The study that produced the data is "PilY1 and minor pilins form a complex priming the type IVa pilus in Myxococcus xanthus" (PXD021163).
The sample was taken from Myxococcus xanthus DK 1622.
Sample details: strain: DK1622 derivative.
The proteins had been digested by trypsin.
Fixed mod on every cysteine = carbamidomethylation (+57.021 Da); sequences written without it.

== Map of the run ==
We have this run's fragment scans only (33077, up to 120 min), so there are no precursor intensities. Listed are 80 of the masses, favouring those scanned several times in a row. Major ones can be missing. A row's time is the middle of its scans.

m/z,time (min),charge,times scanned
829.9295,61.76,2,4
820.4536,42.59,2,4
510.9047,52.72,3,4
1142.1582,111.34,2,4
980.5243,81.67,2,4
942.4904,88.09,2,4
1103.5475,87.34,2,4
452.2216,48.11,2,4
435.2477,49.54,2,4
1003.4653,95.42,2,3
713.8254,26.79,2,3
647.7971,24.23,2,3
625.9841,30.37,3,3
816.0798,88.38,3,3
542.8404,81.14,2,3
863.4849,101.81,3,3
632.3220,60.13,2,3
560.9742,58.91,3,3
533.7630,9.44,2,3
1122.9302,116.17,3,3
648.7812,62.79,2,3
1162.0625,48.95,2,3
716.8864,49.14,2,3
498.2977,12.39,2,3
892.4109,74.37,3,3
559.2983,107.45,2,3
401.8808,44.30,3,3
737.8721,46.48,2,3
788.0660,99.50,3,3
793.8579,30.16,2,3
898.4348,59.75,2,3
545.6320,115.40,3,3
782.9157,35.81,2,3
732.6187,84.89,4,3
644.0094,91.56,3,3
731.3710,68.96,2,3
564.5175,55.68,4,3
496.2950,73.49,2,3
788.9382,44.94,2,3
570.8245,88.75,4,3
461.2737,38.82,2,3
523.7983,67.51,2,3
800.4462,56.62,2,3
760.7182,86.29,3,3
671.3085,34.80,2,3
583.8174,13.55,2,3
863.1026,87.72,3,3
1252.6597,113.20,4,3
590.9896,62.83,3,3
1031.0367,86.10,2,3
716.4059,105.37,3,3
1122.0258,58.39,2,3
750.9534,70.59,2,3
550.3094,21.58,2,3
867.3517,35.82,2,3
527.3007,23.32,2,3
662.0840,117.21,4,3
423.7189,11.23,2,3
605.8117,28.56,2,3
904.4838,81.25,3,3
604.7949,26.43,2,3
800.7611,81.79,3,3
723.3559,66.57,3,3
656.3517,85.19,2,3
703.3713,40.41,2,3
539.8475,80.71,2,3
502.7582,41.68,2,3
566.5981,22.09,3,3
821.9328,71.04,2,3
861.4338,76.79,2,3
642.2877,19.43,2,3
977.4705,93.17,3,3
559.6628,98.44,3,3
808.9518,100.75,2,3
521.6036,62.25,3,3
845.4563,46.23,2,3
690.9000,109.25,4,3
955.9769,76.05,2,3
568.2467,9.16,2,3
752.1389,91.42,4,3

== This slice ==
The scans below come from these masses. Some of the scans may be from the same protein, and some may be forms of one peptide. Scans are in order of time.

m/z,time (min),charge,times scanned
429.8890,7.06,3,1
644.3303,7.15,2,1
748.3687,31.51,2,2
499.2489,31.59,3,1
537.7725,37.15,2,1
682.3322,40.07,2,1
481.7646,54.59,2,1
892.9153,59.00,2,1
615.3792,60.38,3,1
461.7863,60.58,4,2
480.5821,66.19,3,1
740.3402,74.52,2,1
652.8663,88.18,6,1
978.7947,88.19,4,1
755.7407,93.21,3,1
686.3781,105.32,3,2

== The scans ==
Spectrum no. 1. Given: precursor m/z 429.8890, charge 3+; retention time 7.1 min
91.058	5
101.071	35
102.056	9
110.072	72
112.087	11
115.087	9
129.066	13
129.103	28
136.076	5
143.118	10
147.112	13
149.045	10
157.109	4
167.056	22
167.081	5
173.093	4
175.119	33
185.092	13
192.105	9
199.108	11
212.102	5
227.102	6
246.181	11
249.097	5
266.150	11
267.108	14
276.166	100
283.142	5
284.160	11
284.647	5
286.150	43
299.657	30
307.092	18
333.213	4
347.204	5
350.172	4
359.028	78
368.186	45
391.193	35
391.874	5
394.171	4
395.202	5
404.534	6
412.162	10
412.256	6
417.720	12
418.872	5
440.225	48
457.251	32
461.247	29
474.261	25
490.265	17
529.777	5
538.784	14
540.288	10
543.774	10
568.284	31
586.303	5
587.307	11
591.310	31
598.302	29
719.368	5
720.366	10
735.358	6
Fragment matches:
immonium E: 102.06
immonium H: 110.07
immonium R-NH3: 112.09
y1-H2O: 157.11
y1: 175.12
b2: 212.10
y2: 276.17
y5++: 299.66
y3: 347.20
y6++: 368.19
y10+++: 391.87
y7++: 417.72
y4: 461.25
y8++: 474.26
y9-H2O++: 529.78
y9++: 538.78
y10++: 587.31
y5: 598.30
y6: 735.36
Possible peptides:
1. NPELVHHNATR	secure
Source protein: Carbamoyltransferase family protein (MXAN_1288, Q1DCS8)

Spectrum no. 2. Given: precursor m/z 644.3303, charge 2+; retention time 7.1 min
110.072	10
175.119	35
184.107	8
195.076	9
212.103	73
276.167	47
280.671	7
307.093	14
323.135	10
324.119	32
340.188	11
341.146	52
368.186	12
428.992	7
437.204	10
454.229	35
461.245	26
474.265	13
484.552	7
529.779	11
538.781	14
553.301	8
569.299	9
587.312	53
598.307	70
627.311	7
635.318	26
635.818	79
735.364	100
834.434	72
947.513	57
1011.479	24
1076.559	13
The same neutral mass as scan 1, at another charge and at about the same time. Recurring here: that scan's y2, y4, y5, y6, y6++, y8++, y9++ and y10++.
Fragment matches:
immonium H: 110.07
y1: 175.12
a2: 184.11
b2-NH3: 195.08
b2: 212.10
y2: 276.17
b3-H2O: 323.14
b3-NH3: 324.12
internal PEL: 340.19
b3: 341.15
y6++: 368.19
b4-NH3: 437.20
b4: 454.23
y4: 461.25
y8++: 474.27
y9-H2O++: 529.78
y9++: 538.78
b5: 553.30
y10++: 587.31
y5: 598.31
precursor-H2O++: 635.32
precursor-NH3++: 635.82
y6: 735.36
y7: 834.43
y8: 947.51
y9: 1076.56
Possible peptides:
1. NPELVHHNATR	secure
Source protein: Carbamoyltransferase family protein (MXAN_1288, Q1DCS8)

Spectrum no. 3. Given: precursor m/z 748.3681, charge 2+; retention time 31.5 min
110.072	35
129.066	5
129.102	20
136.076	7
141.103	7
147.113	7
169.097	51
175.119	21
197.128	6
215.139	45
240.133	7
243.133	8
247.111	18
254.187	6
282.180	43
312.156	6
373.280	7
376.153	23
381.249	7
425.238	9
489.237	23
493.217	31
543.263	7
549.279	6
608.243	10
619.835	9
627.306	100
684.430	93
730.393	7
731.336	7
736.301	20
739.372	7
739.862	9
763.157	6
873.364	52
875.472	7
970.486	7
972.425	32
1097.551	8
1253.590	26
Fragment matches:
immonium H: 110.07
internal PA-CO: 141.10
internal PA: 169.10
y1: 175.12
a2: 215.14
b2: 243.13
internal IPA: 282.18
internal PAIV: 381.25
y4: 493.22
y9++: 543.26
y5: 608.24
y11++: 627.31
y6: 736.30
precursor-H2O++: 739.37
precursor-NH3++: 739.86
y7: 873.36
y8: 972.43
y11: 1253.59
Possible peptides:
1. EIPAIVHQDGTCR	secure
Source protein: Carbamoyltransferase family protein (MXAN_1288, Q1DCS8)

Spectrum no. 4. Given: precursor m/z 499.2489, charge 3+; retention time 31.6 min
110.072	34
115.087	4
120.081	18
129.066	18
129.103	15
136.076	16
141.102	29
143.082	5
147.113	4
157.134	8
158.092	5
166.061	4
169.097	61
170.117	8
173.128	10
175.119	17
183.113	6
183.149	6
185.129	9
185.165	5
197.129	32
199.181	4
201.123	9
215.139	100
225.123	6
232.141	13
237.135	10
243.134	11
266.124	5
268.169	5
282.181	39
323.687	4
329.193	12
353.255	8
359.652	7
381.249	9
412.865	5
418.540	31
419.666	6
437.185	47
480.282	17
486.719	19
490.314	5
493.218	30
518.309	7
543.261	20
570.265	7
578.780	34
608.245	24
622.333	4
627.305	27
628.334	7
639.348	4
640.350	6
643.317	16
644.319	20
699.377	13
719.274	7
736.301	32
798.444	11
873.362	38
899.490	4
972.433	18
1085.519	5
The same neutral mass as scan 3, in a different charge state and at about the same time. The peaks in common include scan 3's y1, y4, y5, y6, y7, y8, y9++ and y11++.
Fragment matches:
immonium H: 110.07
internal PA-CO: 141.10
internal AI-CO: 157.13
y1-NH3: 158.09
internal PA: 169.10
y1: 175.12
internal AI: 185.13
a2: 215.14
b2-H2O: 225.12
internal VH: 237.14
b2: 243.13
internal HQ: 266.12
internal IPA: 282.18
y6-H2O++: 359.65
internal PAIV: 381.25
y11+++: 418.54
y7++: 437.19
y8++: 486.72
y4: 493.22
internal PAIVH: 518.31
y9++: 543.26
y10-NH3++: 570.27
y10++: 578.78
y5: 608.25
y11++: 627.31
y6-NH3: 719.27
y6: 736.30
y7: 873.36
y8: 972.43
y9: 1085.52
Possible peptides:
1. EIPAIVHQDGTCR	secure
Source protein: Carbamoyltransferase family protein (MXAN_1288, Q1DCS8)

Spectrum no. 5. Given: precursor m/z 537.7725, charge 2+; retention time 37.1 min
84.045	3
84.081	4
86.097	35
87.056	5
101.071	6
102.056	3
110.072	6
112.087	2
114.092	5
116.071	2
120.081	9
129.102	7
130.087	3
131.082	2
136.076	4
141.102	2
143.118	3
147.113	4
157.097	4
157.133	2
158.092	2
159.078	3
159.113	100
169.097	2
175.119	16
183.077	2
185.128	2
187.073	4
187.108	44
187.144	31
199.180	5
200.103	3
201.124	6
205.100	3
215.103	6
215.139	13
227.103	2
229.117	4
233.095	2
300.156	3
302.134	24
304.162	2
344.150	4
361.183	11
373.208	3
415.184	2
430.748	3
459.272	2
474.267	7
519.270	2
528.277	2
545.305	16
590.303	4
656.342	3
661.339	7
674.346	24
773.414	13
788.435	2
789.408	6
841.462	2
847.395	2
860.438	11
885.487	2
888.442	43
Fragment matches:
immonium E-H2O: 84.05
immonium L/I: 86.10
immonium E: 102.06
immonium R-NH3: 112.09
internal AL-CO: 157.13
y1-NH3: 158.09
internal GE-CO: 159.08
a2: 159.11
b2-H2O: 169.10
y1: 175.12
internal AL: 185.13
internal GE: 187.07
b2: 187.11
internal VE-CO: 201.12
internal VD: 215.10
internal VE: 229.12
internal VEA: 300.16
b3: 302.13
y2: 304.16
y3: 361.18
internal DVEA: 415.18
y4: 474.27
y5-NH3: 528.28
y5: 545.31
y6-H2O: 656.34
y6: 674.35
y7: 773.41
y8: 888.44
Possible peptides:
1. SVDVEALGER	secure
Source protein: Carbamoyltransferase family protein (MXAN_1288, Q1DCS8)

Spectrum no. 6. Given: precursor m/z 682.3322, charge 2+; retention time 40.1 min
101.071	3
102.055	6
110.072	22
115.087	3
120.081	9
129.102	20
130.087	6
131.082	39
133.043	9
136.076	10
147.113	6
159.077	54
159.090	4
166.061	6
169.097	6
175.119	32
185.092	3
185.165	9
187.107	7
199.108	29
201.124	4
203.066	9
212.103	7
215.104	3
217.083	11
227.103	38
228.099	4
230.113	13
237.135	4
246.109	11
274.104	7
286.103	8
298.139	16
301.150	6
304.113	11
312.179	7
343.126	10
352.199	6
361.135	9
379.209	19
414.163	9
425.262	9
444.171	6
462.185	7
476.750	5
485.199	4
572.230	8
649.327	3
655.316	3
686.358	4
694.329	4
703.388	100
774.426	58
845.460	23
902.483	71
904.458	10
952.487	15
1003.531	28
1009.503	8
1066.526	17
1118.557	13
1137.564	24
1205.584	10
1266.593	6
Fragment matches:
immonium F: 120.08
a2: 131.08
b2: 159.08
internal AP: 169.10
y1: 175.12
internal SD: 203.07
internal PN: 212.10
internal DT: 217.08
b3-H2O: 228.10
internal TGA: 230.11
b3: 246.11
internal ASD: 274.10
internal SDT-H2O: 286.10
internal TGAA: 301.15
internal SDT: 304.11
b4-H2O: 343.13
b4: 361.14
y3: 379.21
b5-H2O: 444.17
b5: 462.19
b7-H2O: 572.23
y6-NH3: 686.36
y6: 703.39
y7: 774.43
y8: 845.46
y9: 902.48
y10: 1003.53
y11: 1118.56
y12: 1205.58
Possible peptides:
1. SASDTGAAPNIGFR	secure
Source protein: Sulfatase-modifying factor enzyme-like domain-containing protein (MXAN_3455, Q1D6S1)

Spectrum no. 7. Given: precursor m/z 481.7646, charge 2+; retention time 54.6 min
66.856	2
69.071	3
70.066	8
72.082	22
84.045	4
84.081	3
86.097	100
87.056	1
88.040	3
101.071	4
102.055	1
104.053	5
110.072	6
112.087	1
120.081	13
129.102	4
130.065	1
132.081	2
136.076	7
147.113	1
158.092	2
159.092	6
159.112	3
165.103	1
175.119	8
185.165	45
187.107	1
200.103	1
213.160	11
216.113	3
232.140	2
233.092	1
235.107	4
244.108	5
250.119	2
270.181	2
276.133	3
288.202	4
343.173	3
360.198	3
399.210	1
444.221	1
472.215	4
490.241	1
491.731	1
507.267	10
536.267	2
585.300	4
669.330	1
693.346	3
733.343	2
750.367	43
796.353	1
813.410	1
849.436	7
Fragment matches:
immonium V: 72.08
immonium Q-NH3: 84.05
immonium L/I: 86.10
immonium Q: 101.07
immonium R-NH3: 112.09
immonium F: 120.08
y1-NH3: 158.09
immonium W: 159.09
y1: 175.12
a2: 185.17
b2: 213.16
internal GW-CO: 216.11
y2: 232.14
internal GW: 244.11
b3: 270.18
internal FQ: 276.13
y3-NH3: 343.17
y3: 360.20
y4-NH3: 490.24
y4: 507.27
y5: 693.35
y6-NH3: 733.34
y6: 750.37
y7: 849.44
Possible peptides:
1. IVGWFQGR	secure
Source protein: Carbamoyltransferase family protein (MXAN_1288, Q1DCS8)

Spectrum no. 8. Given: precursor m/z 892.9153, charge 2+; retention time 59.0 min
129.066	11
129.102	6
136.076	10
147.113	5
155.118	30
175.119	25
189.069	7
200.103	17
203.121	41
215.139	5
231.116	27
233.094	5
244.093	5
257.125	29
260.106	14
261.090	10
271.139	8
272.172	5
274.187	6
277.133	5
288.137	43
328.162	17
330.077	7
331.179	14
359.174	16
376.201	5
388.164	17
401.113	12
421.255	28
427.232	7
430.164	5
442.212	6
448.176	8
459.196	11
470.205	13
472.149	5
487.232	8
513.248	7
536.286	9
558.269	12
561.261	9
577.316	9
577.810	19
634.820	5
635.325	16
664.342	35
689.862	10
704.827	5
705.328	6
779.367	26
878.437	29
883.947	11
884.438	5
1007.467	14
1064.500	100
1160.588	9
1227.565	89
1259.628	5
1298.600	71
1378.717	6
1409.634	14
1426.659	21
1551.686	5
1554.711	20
Fragment matches:
internal GA: 129.07
immonium Y: 136.08
y1: 175.12
internal MG: 189.07
internal AQ: 200.10
a2: 203.12
b2: 231.12
internal DQ: 244.09
internal GAQ: 257.13
internal MGA: 260.11
internal AQA: 271.14
y2: 274.19
b3: 288.14
internal GAQA: 328.16
a4: 331.18
b4: 359.17
internal MGAQ: 388.16
y3: 421.26
b5-NH3: 470.21
b5: 487.23
y4: 536.29
b6: 558.27
y5: 664.34
y12-H2O++: 704.83
y12-H2O++ M+1: 705.33
y6: 779.37
y7: 878.44
y9: 1064.50
y10: 1227.57
y11: 1298.60
y12-NH3: 1409.63
y12: 1426.66
y14: 1554.71
Possible peptides:
1. VMGAQAYGEVDQDFVR	secure
Source protein: Carbamoyltransferase family protein (MXAN_1288, Q1DCS8)

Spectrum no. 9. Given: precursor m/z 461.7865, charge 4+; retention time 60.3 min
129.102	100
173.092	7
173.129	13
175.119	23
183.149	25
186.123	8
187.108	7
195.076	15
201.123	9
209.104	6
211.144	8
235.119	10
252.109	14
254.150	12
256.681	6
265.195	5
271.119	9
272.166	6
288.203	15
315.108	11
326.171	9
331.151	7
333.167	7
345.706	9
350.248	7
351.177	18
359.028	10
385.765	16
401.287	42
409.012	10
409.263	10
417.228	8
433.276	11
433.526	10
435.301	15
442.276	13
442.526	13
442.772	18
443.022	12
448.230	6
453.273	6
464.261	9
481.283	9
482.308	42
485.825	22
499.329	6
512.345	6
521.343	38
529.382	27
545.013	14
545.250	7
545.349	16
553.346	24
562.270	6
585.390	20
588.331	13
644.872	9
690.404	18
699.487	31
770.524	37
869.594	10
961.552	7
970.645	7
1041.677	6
Fragment matches:
internal AT: 173.09
internal TV-CO: 173.13
y1: 175.12
b2-NH3: 195.08
internal TV: 201.12
internal PH: 235.12
internal HN: 252.11
y4-NH3++: 256.68
y4++: 265.20
y2: 288.20
b3-H2O: 331.15
y6++: 350.25
internal HNV: 351.18
y7++: 385.77
y3: 401.29
y15++++: 409.01
y15++++ M+1: 409.26
y16++++: 433.28
y16++++ M+1: 433.53
y8++: 435.30
internal PHNV: 448.23
internal HNVL: 464.26
y9++: 485.83
y14+++: 499.33
y10++: 521.34
y4: 529.38
y15+++: 545.01
b5-NH3: 545.25
y15+++ M+1: 545.35
b5: 562.27
y11++: 585.39
y6: 699.49
y7: 770.52
y8: 869.59
y9: 970.65
y10: 1041.68
Possible peptides:
1. NPHNVLKATVAGLKLLR	secure
Source protein: Small ribosomal subunit protein uS5 (rpsE, Q1D758)

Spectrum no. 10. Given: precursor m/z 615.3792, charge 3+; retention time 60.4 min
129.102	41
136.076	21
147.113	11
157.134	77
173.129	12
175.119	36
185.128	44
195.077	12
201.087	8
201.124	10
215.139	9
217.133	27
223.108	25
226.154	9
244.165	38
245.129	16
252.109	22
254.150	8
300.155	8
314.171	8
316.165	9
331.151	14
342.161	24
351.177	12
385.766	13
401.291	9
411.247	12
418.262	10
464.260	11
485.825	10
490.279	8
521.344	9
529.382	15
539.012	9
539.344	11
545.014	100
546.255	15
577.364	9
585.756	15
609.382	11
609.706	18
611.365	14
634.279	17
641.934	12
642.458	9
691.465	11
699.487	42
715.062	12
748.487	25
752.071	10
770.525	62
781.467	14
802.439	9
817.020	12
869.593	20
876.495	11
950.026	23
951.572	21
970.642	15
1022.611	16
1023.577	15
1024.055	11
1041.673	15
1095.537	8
Same neutral mass as scan 9, at another charge and at about the same time. Recurring here: that scan's y7, y7++, y8, y9, y9++, y10, y10++ and y15+++.
Fragment matches:
y1: 175.12
b2-NH3: 195.08
b3-H2O: 331.15
internal HNV: 351.18
y7++: 385.77
y3: 401.29
internal HNVL: 464.26
y9++: 485.83
y10++: 521.34
y4: 529.38
y15+++: 545.01
y16+++: 577.36
precursor-H2O+++: 609.38
precursor-NH3+++: 609.71
y12++: 641.93
y13++: 691.47
y6: 699.49
y14++: 748.49
y7: 770.53
y15++: 817.02
y8: 869.59
y9: 970.64
y10: 1041.67
Possible peptides:
1. NPHNVLKATVAGLKLLR	secure
Source protein: Small ribosomal subunit protein uS5 (rpsE, Q1D758)
Looks chimeric with: ALEPFFTTRPHHAGLGLSIVHR, charge 4, m/z 614.84; its peaks: b2 185.13, b3 314.17, y3 411.25, y5 611.37, y7 781.47, y9 951.57, y10 1022.61

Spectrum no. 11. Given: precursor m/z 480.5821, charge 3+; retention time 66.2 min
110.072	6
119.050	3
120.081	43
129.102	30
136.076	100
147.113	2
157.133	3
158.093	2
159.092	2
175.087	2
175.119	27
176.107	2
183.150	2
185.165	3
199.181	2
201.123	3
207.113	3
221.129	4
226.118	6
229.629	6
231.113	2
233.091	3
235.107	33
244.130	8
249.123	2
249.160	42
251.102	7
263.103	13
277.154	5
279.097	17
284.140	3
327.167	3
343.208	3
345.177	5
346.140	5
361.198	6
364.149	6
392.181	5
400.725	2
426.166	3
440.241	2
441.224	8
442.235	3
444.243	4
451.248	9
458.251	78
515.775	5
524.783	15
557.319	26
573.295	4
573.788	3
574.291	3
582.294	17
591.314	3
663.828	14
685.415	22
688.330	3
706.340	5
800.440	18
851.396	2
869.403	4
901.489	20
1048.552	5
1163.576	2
Fragment matches:
immonium F: 120.08
immonium Y: 136.08
y1-NH3: 158.09
immonium W: 159.09
y1: 175.12
internal FT-CO: 221.13
y3++: 229.63
internal FT-H2O: 231.11
internal DF-CO: 235.11
internal DK: 244.13
internal FT: 249.12
a2: 249.16
internal YD-CO: 251.10
internal DF: 263.10
b2: 277.15
internal YD: 279.10
internal PW: 284.14
internal TDK-H2O: 327.17
y5++: 343.21
internal TDK: 345.18
internal DFT-H2O: 346.14
y2: 361.20
internal DFT: 364.15
b3: 392.18
y6++: 400.73
internal YDF: 426.17
y3-H2O: 440.24
y3-NH3: 441.22
internal TDKV: 444.24
y7++: 451.25
y3: 458.25
y8-H2O++: 515.78
y8++: 524.78
y4: 557.32
y9-H2O++: 573.30
y9-NH3++: 573.79
y9-NH3++ M+1: 574.29
y9++: 582.29
y10++: 663.83
y5: 685.42
y6: 800.44
y7: 901.49
y8: 1048.55
y9: 1163.58
Possible peptides:
1. LYDFTDKVPWR	secure
Source protein: Carbamoyltransferase family protein (MXAN_1288, Q1DCS8)

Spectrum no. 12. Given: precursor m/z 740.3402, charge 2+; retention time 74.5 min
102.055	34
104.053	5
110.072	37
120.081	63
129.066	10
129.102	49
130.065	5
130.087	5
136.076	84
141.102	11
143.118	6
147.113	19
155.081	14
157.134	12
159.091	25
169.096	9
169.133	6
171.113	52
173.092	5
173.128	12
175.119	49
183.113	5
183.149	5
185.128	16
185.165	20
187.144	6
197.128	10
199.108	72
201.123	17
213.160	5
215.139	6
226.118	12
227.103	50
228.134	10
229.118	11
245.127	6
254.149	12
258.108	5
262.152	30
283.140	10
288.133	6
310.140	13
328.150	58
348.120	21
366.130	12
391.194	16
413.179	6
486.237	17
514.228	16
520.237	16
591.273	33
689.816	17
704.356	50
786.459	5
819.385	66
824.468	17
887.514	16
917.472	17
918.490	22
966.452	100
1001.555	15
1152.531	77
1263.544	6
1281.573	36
Fragment matches:
immonium E: 102.06
immonium F: 120.08
internal LA-CO: 157.13
immonium W: 159.09
a2: 171.11
y1: 175.12
internal LA: 185.13
b2: 199.11
internal DL-CO: 201.12
internal PE: 227.10
internal DL: 229.12
y2-NH3: 245.13
y2: 262.15
b3-H2O: 310.14
b3: 328.15
y3: 391.19
internal PEW: 413.18
a4: 486.24
b4: 514.23
y4: 520.24
y5: 591.27
y11++: 689.82
y6: 704.36
y7: 819.39
y8: 966.45
y9: 1152.53
y10: 1281.57
Possible peptides:
1. TPEWFDLAEESR	secure
Source protein: Carbamoyltransferase family protein (MXAN_1288, Q1DCS8)

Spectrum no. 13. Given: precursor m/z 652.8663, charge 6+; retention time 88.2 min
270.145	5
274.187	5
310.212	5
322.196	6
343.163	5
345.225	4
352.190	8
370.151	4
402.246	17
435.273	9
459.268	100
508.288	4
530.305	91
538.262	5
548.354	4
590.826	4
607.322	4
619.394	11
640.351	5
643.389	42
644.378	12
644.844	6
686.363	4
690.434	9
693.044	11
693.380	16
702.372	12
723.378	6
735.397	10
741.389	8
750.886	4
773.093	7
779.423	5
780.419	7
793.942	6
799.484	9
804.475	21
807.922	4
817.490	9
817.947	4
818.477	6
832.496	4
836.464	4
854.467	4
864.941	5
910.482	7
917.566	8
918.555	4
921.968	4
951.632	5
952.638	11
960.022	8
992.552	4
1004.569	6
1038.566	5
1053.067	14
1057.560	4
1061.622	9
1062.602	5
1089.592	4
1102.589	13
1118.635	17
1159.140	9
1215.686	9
Fragment matches:
internal PAT: 270.15
y2: 274.19
b3: 310.21
y7++: 322.20
y3: 345.23
y4: 402.25
y5: 459.27
y6: 530.31
b11++: 590.83
b12++: 640.35
y7: 643.39
b20+++: 702.37
b21+++: 735.40
b22+++: 773.09
b15++: 793.94
y9: 799.48
b8: 817.49
b19++: 960.02
b30+++: 1038.57
b20++: 1053.07
y22++: 1061.62
b21++: 1102.59
b22++: 1159.14
b23++: 1215.69
Possible peptides:
1. VPLVGHTIPHEVLGHFGAGWVLLKPATQGTGVIAGGAVR	secure
Source protein: Small ribosomal subunit protein uS5 (rpsE, Q1D758)

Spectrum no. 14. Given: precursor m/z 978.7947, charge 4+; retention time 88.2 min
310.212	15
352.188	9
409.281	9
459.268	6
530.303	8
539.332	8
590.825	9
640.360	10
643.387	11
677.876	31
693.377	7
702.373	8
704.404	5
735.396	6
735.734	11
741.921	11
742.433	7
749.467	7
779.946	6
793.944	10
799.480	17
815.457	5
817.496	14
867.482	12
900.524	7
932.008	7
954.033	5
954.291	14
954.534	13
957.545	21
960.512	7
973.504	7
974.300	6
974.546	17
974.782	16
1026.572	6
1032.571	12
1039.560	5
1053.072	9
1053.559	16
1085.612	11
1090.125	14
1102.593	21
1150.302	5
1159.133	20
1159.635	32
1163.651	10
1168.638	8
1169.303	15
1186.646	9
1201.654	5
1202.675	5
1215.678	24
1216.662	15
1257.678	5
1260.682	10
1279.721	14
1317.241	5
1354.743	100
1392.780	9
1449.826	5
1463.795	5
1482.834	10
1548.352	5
Same neutral mass as scan 13, in a different charge state and at about the same time. Recurring here: scan 13's b21++, b21+++, b22++, b23++, y5, y6, y7 and y9.
Fragment matches:
b3: 310.21
b4: 409.28
y5: 459.27
y6: 530.30
b11++: 590.83
b12++: 640.36
y7: 643.39
y15++: 677.88
b20+++: 702.37
b7: 704.40
b21+++: 735.40
b21+++ M+1: 735.73
y16++: 741.92
b15++: 793.94
y9: 799.48
b8: 817.50
b16++: 867.48
y10: 900.52
y38++++: 954.03
y38++++ M+1: 954.29
y29+++: 954.53
y11: 957.55
precursor-H2O++++: 974.30
precursor-NH3++++: 974.55
y31+++: 1032.57
b20++: 1053.07
y12: 1085.61
y23++: 1090.13
b21++: 1102.59
b22++: 1159.13
b22++ M+1: 1159.64
y24++: 1163.65
y35+++: 1168.64
y13: 1186.65
y36+++: 1201.65
b23++: 1215.68
y14: 1257.68
y26++: 1260.68
b12: 1279.72
y27++: 1317.24
y15: 1354.74
b13: 1392.78
b14: 1449.83
y16: 1482.83
y31++: 1548.35
Possible peptides:
1. VPLVGHTIPHEVLGHFGAGWVLLKPATQGTGVIAGGAVR	probable
Source protein: Small ribosomal subunit protein uS5 (rpsE, Q1D758)

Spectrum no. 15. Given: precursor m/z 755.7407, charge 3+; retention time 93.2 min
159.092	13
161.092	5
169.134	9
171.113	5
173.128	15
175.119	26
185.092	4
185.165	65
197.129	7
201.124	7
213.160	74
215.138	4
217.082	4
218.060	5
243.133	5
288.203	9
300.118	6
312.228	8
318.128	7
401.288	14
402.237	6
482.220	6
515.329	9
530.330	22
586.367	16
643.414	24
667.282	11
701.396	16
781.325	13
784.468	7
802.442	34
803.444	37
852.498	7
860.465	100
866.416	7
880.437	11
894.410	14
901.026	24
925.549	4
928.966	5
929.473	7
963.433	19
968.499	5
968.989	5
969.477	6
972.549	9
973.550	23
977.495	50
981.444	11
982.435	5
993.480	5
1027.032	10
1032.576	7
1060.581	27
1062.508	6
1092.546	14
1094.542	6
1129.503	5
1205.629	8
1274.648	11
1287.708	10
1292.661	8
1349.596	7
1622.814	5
Fragment matches:
internal VP-CO: 169.13
internal GL: 171.11
internal LS-CO: 173.13
y1: 175.12
a2: 185.17
internal VP: 197.13
internal LS: 201.12
b2: 213.16
internal LE-CO: 215.14
internal GC: 218.06
internal LE: 243.13
y2: 288.20
b3: 312.23
y3: 401.29
y4: 530.33
y5: 643.41
internal PPHGYD: 667.28
y6: 803.44
y7: 860.47
y16++: 880.44
y17++: 928.97
y17++ M+1: 929.47
y18-H2O++: 968.50
y18-NH3++: 968.99
y8: 973.55
y18++: 977.50
y19++: 1027.03
y9: 1060.58
b11: 1092.55
b12: 1205.63
b13-H2O: 1274.65
y12: 1287.71
b13: 1292.66
Possible peptides:
1. LVVPPHGYDGGLSLGCLELLR	secure
Source protein: Carbamoyltransferase family protein (MXAN_1288, Q1DCS8)

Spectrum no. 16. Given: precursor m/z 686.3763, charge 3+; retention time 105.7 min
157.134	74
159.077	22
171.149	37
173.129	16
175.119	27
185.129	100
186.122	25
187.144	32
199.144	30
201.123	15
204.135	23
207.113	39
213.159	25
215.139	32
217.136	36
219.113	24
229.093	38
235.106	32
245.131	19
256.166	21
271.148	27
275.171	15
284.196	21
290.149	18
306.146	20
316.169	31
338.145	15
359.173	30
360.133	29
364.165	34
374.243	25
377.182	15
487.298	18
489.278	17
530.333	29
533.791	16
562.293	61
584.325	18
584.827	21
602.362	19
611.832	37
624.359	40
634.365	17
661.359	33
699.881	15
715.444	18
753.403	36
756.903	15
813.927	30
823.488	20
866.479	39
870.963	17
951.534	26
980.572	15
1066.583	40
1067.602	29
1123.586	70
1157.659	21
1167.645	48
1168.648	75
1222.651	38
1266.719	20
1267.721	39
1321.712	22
Fragment matches:
y2-H2O: 186.12
y2: 204.14
a2: 207.11
b2: 235.11
internal AAL: 256.17
internal ALV: 284.20
internal FAA: 290.15
internal SFA: 306.15
b3-H2O: 364.17
y4: 374.24
internal SFAA: 377.18
y6: 530.33
y12++: 533.79
y13++: 562.29
y14++: 611.83
y15++: 661.36
y9: 823.49
b19++: 870.96
y11: 951.53
y12: 1066.58
y13: 1123.59
y14: 1222.65
y15: 1321.71
Possible peptides:
1. FSFAALVVVGDGAGHVGVGLGK	secure
Source protein: Small ribosomal subunit protein uS5 (rpsE, Q1D758)
Looks chimeric with: LAMLNNMVTSLLEHQAIR, charge 3, m/z 685.37; its peaks: y1 175.12, b2 185.13, b3 316.17, y4 487.30, y5 624.36, y6 753.40, y10 1167.65, y11 1266.72

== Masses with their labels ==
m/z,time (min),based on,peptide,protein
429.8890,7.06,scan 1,NPELVHHNATR,Carbamoyltransferase family protein (Q1DCS8)
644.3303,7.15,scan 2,NPELVHHNATR,Carbamoyltransferase family protein (Q1DCS8)
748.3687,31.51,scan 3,EIPAIVHQDGTCR,Carbamoyltransferase family protein (Q1DCS8)
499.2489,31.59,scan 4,EIPAIVHQDGTCR,Carbamoyltransferase family protein (Q1DCS8)
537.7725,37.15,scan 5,SVDVEALGER,Carbamoyltransferase family protein (Q1DCS8)
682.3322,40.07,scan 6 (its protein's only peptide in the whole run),SASDTGAAPNIGFR,Sulfatase-modifying factor enzyme-like domain-containing protein (Q1D6S1) (rests on one peptide)
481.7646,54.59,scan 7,IVGWFQGR,Carbamoyltransferase family protein (Q1DCS8)
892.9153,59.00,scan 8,VMGAQAYGEVDQDFVR,Carbamoyltransferase family protein (Q1DCS8)
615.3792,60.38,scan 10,NPHNVLKATVAGLKLLR,rpsE
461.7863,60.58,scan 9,NPHNVLKATVAGLKLLR,rpsE
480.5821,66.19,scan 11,LYDFTDKVPWR,Carbamoyltransferase family protein (Q1DCS8)
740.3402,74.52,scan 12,TPEWFDLAEESR,Carbamoyltransferase family protein (Q1DCS8)
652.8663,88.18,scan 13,VPLVGHTIPHEVLGHFGAGWVLLKPATQGTGVIAGGAVR,rpsE
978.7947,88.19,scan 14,VPLVGHTIPHEVLGHFGAGWVLLKPATQGTGVIAGGAVR,rpsE
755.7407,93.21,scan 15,LVVPPHGYDGGLSLGCLELLR,Carbamoyltransferase family protein (Q1DCS8)
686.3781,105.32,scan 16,FSFAALVVVGDGAGHVGVGLGK,rpsE

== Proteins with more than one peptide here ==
- Scans 1, 2, 3, 4, 5, 7, 8, 11, 12 and 15: 8 peptides of Carbamoyltransferase family protein (MXAN_1288, Q1DCS8). These scans cover residues 151-161, 190-226, 296-316, 358-365, 413-424 and 439-451 of its 521 residues.
- Scans 9, 10, 13, 14 and 16: 3 peptides of Small ribosomal subunit protein uS5 (rpsE, Q1D758). These scans cover residues 32-53, 75-113 and 133-149 of its 173 residues.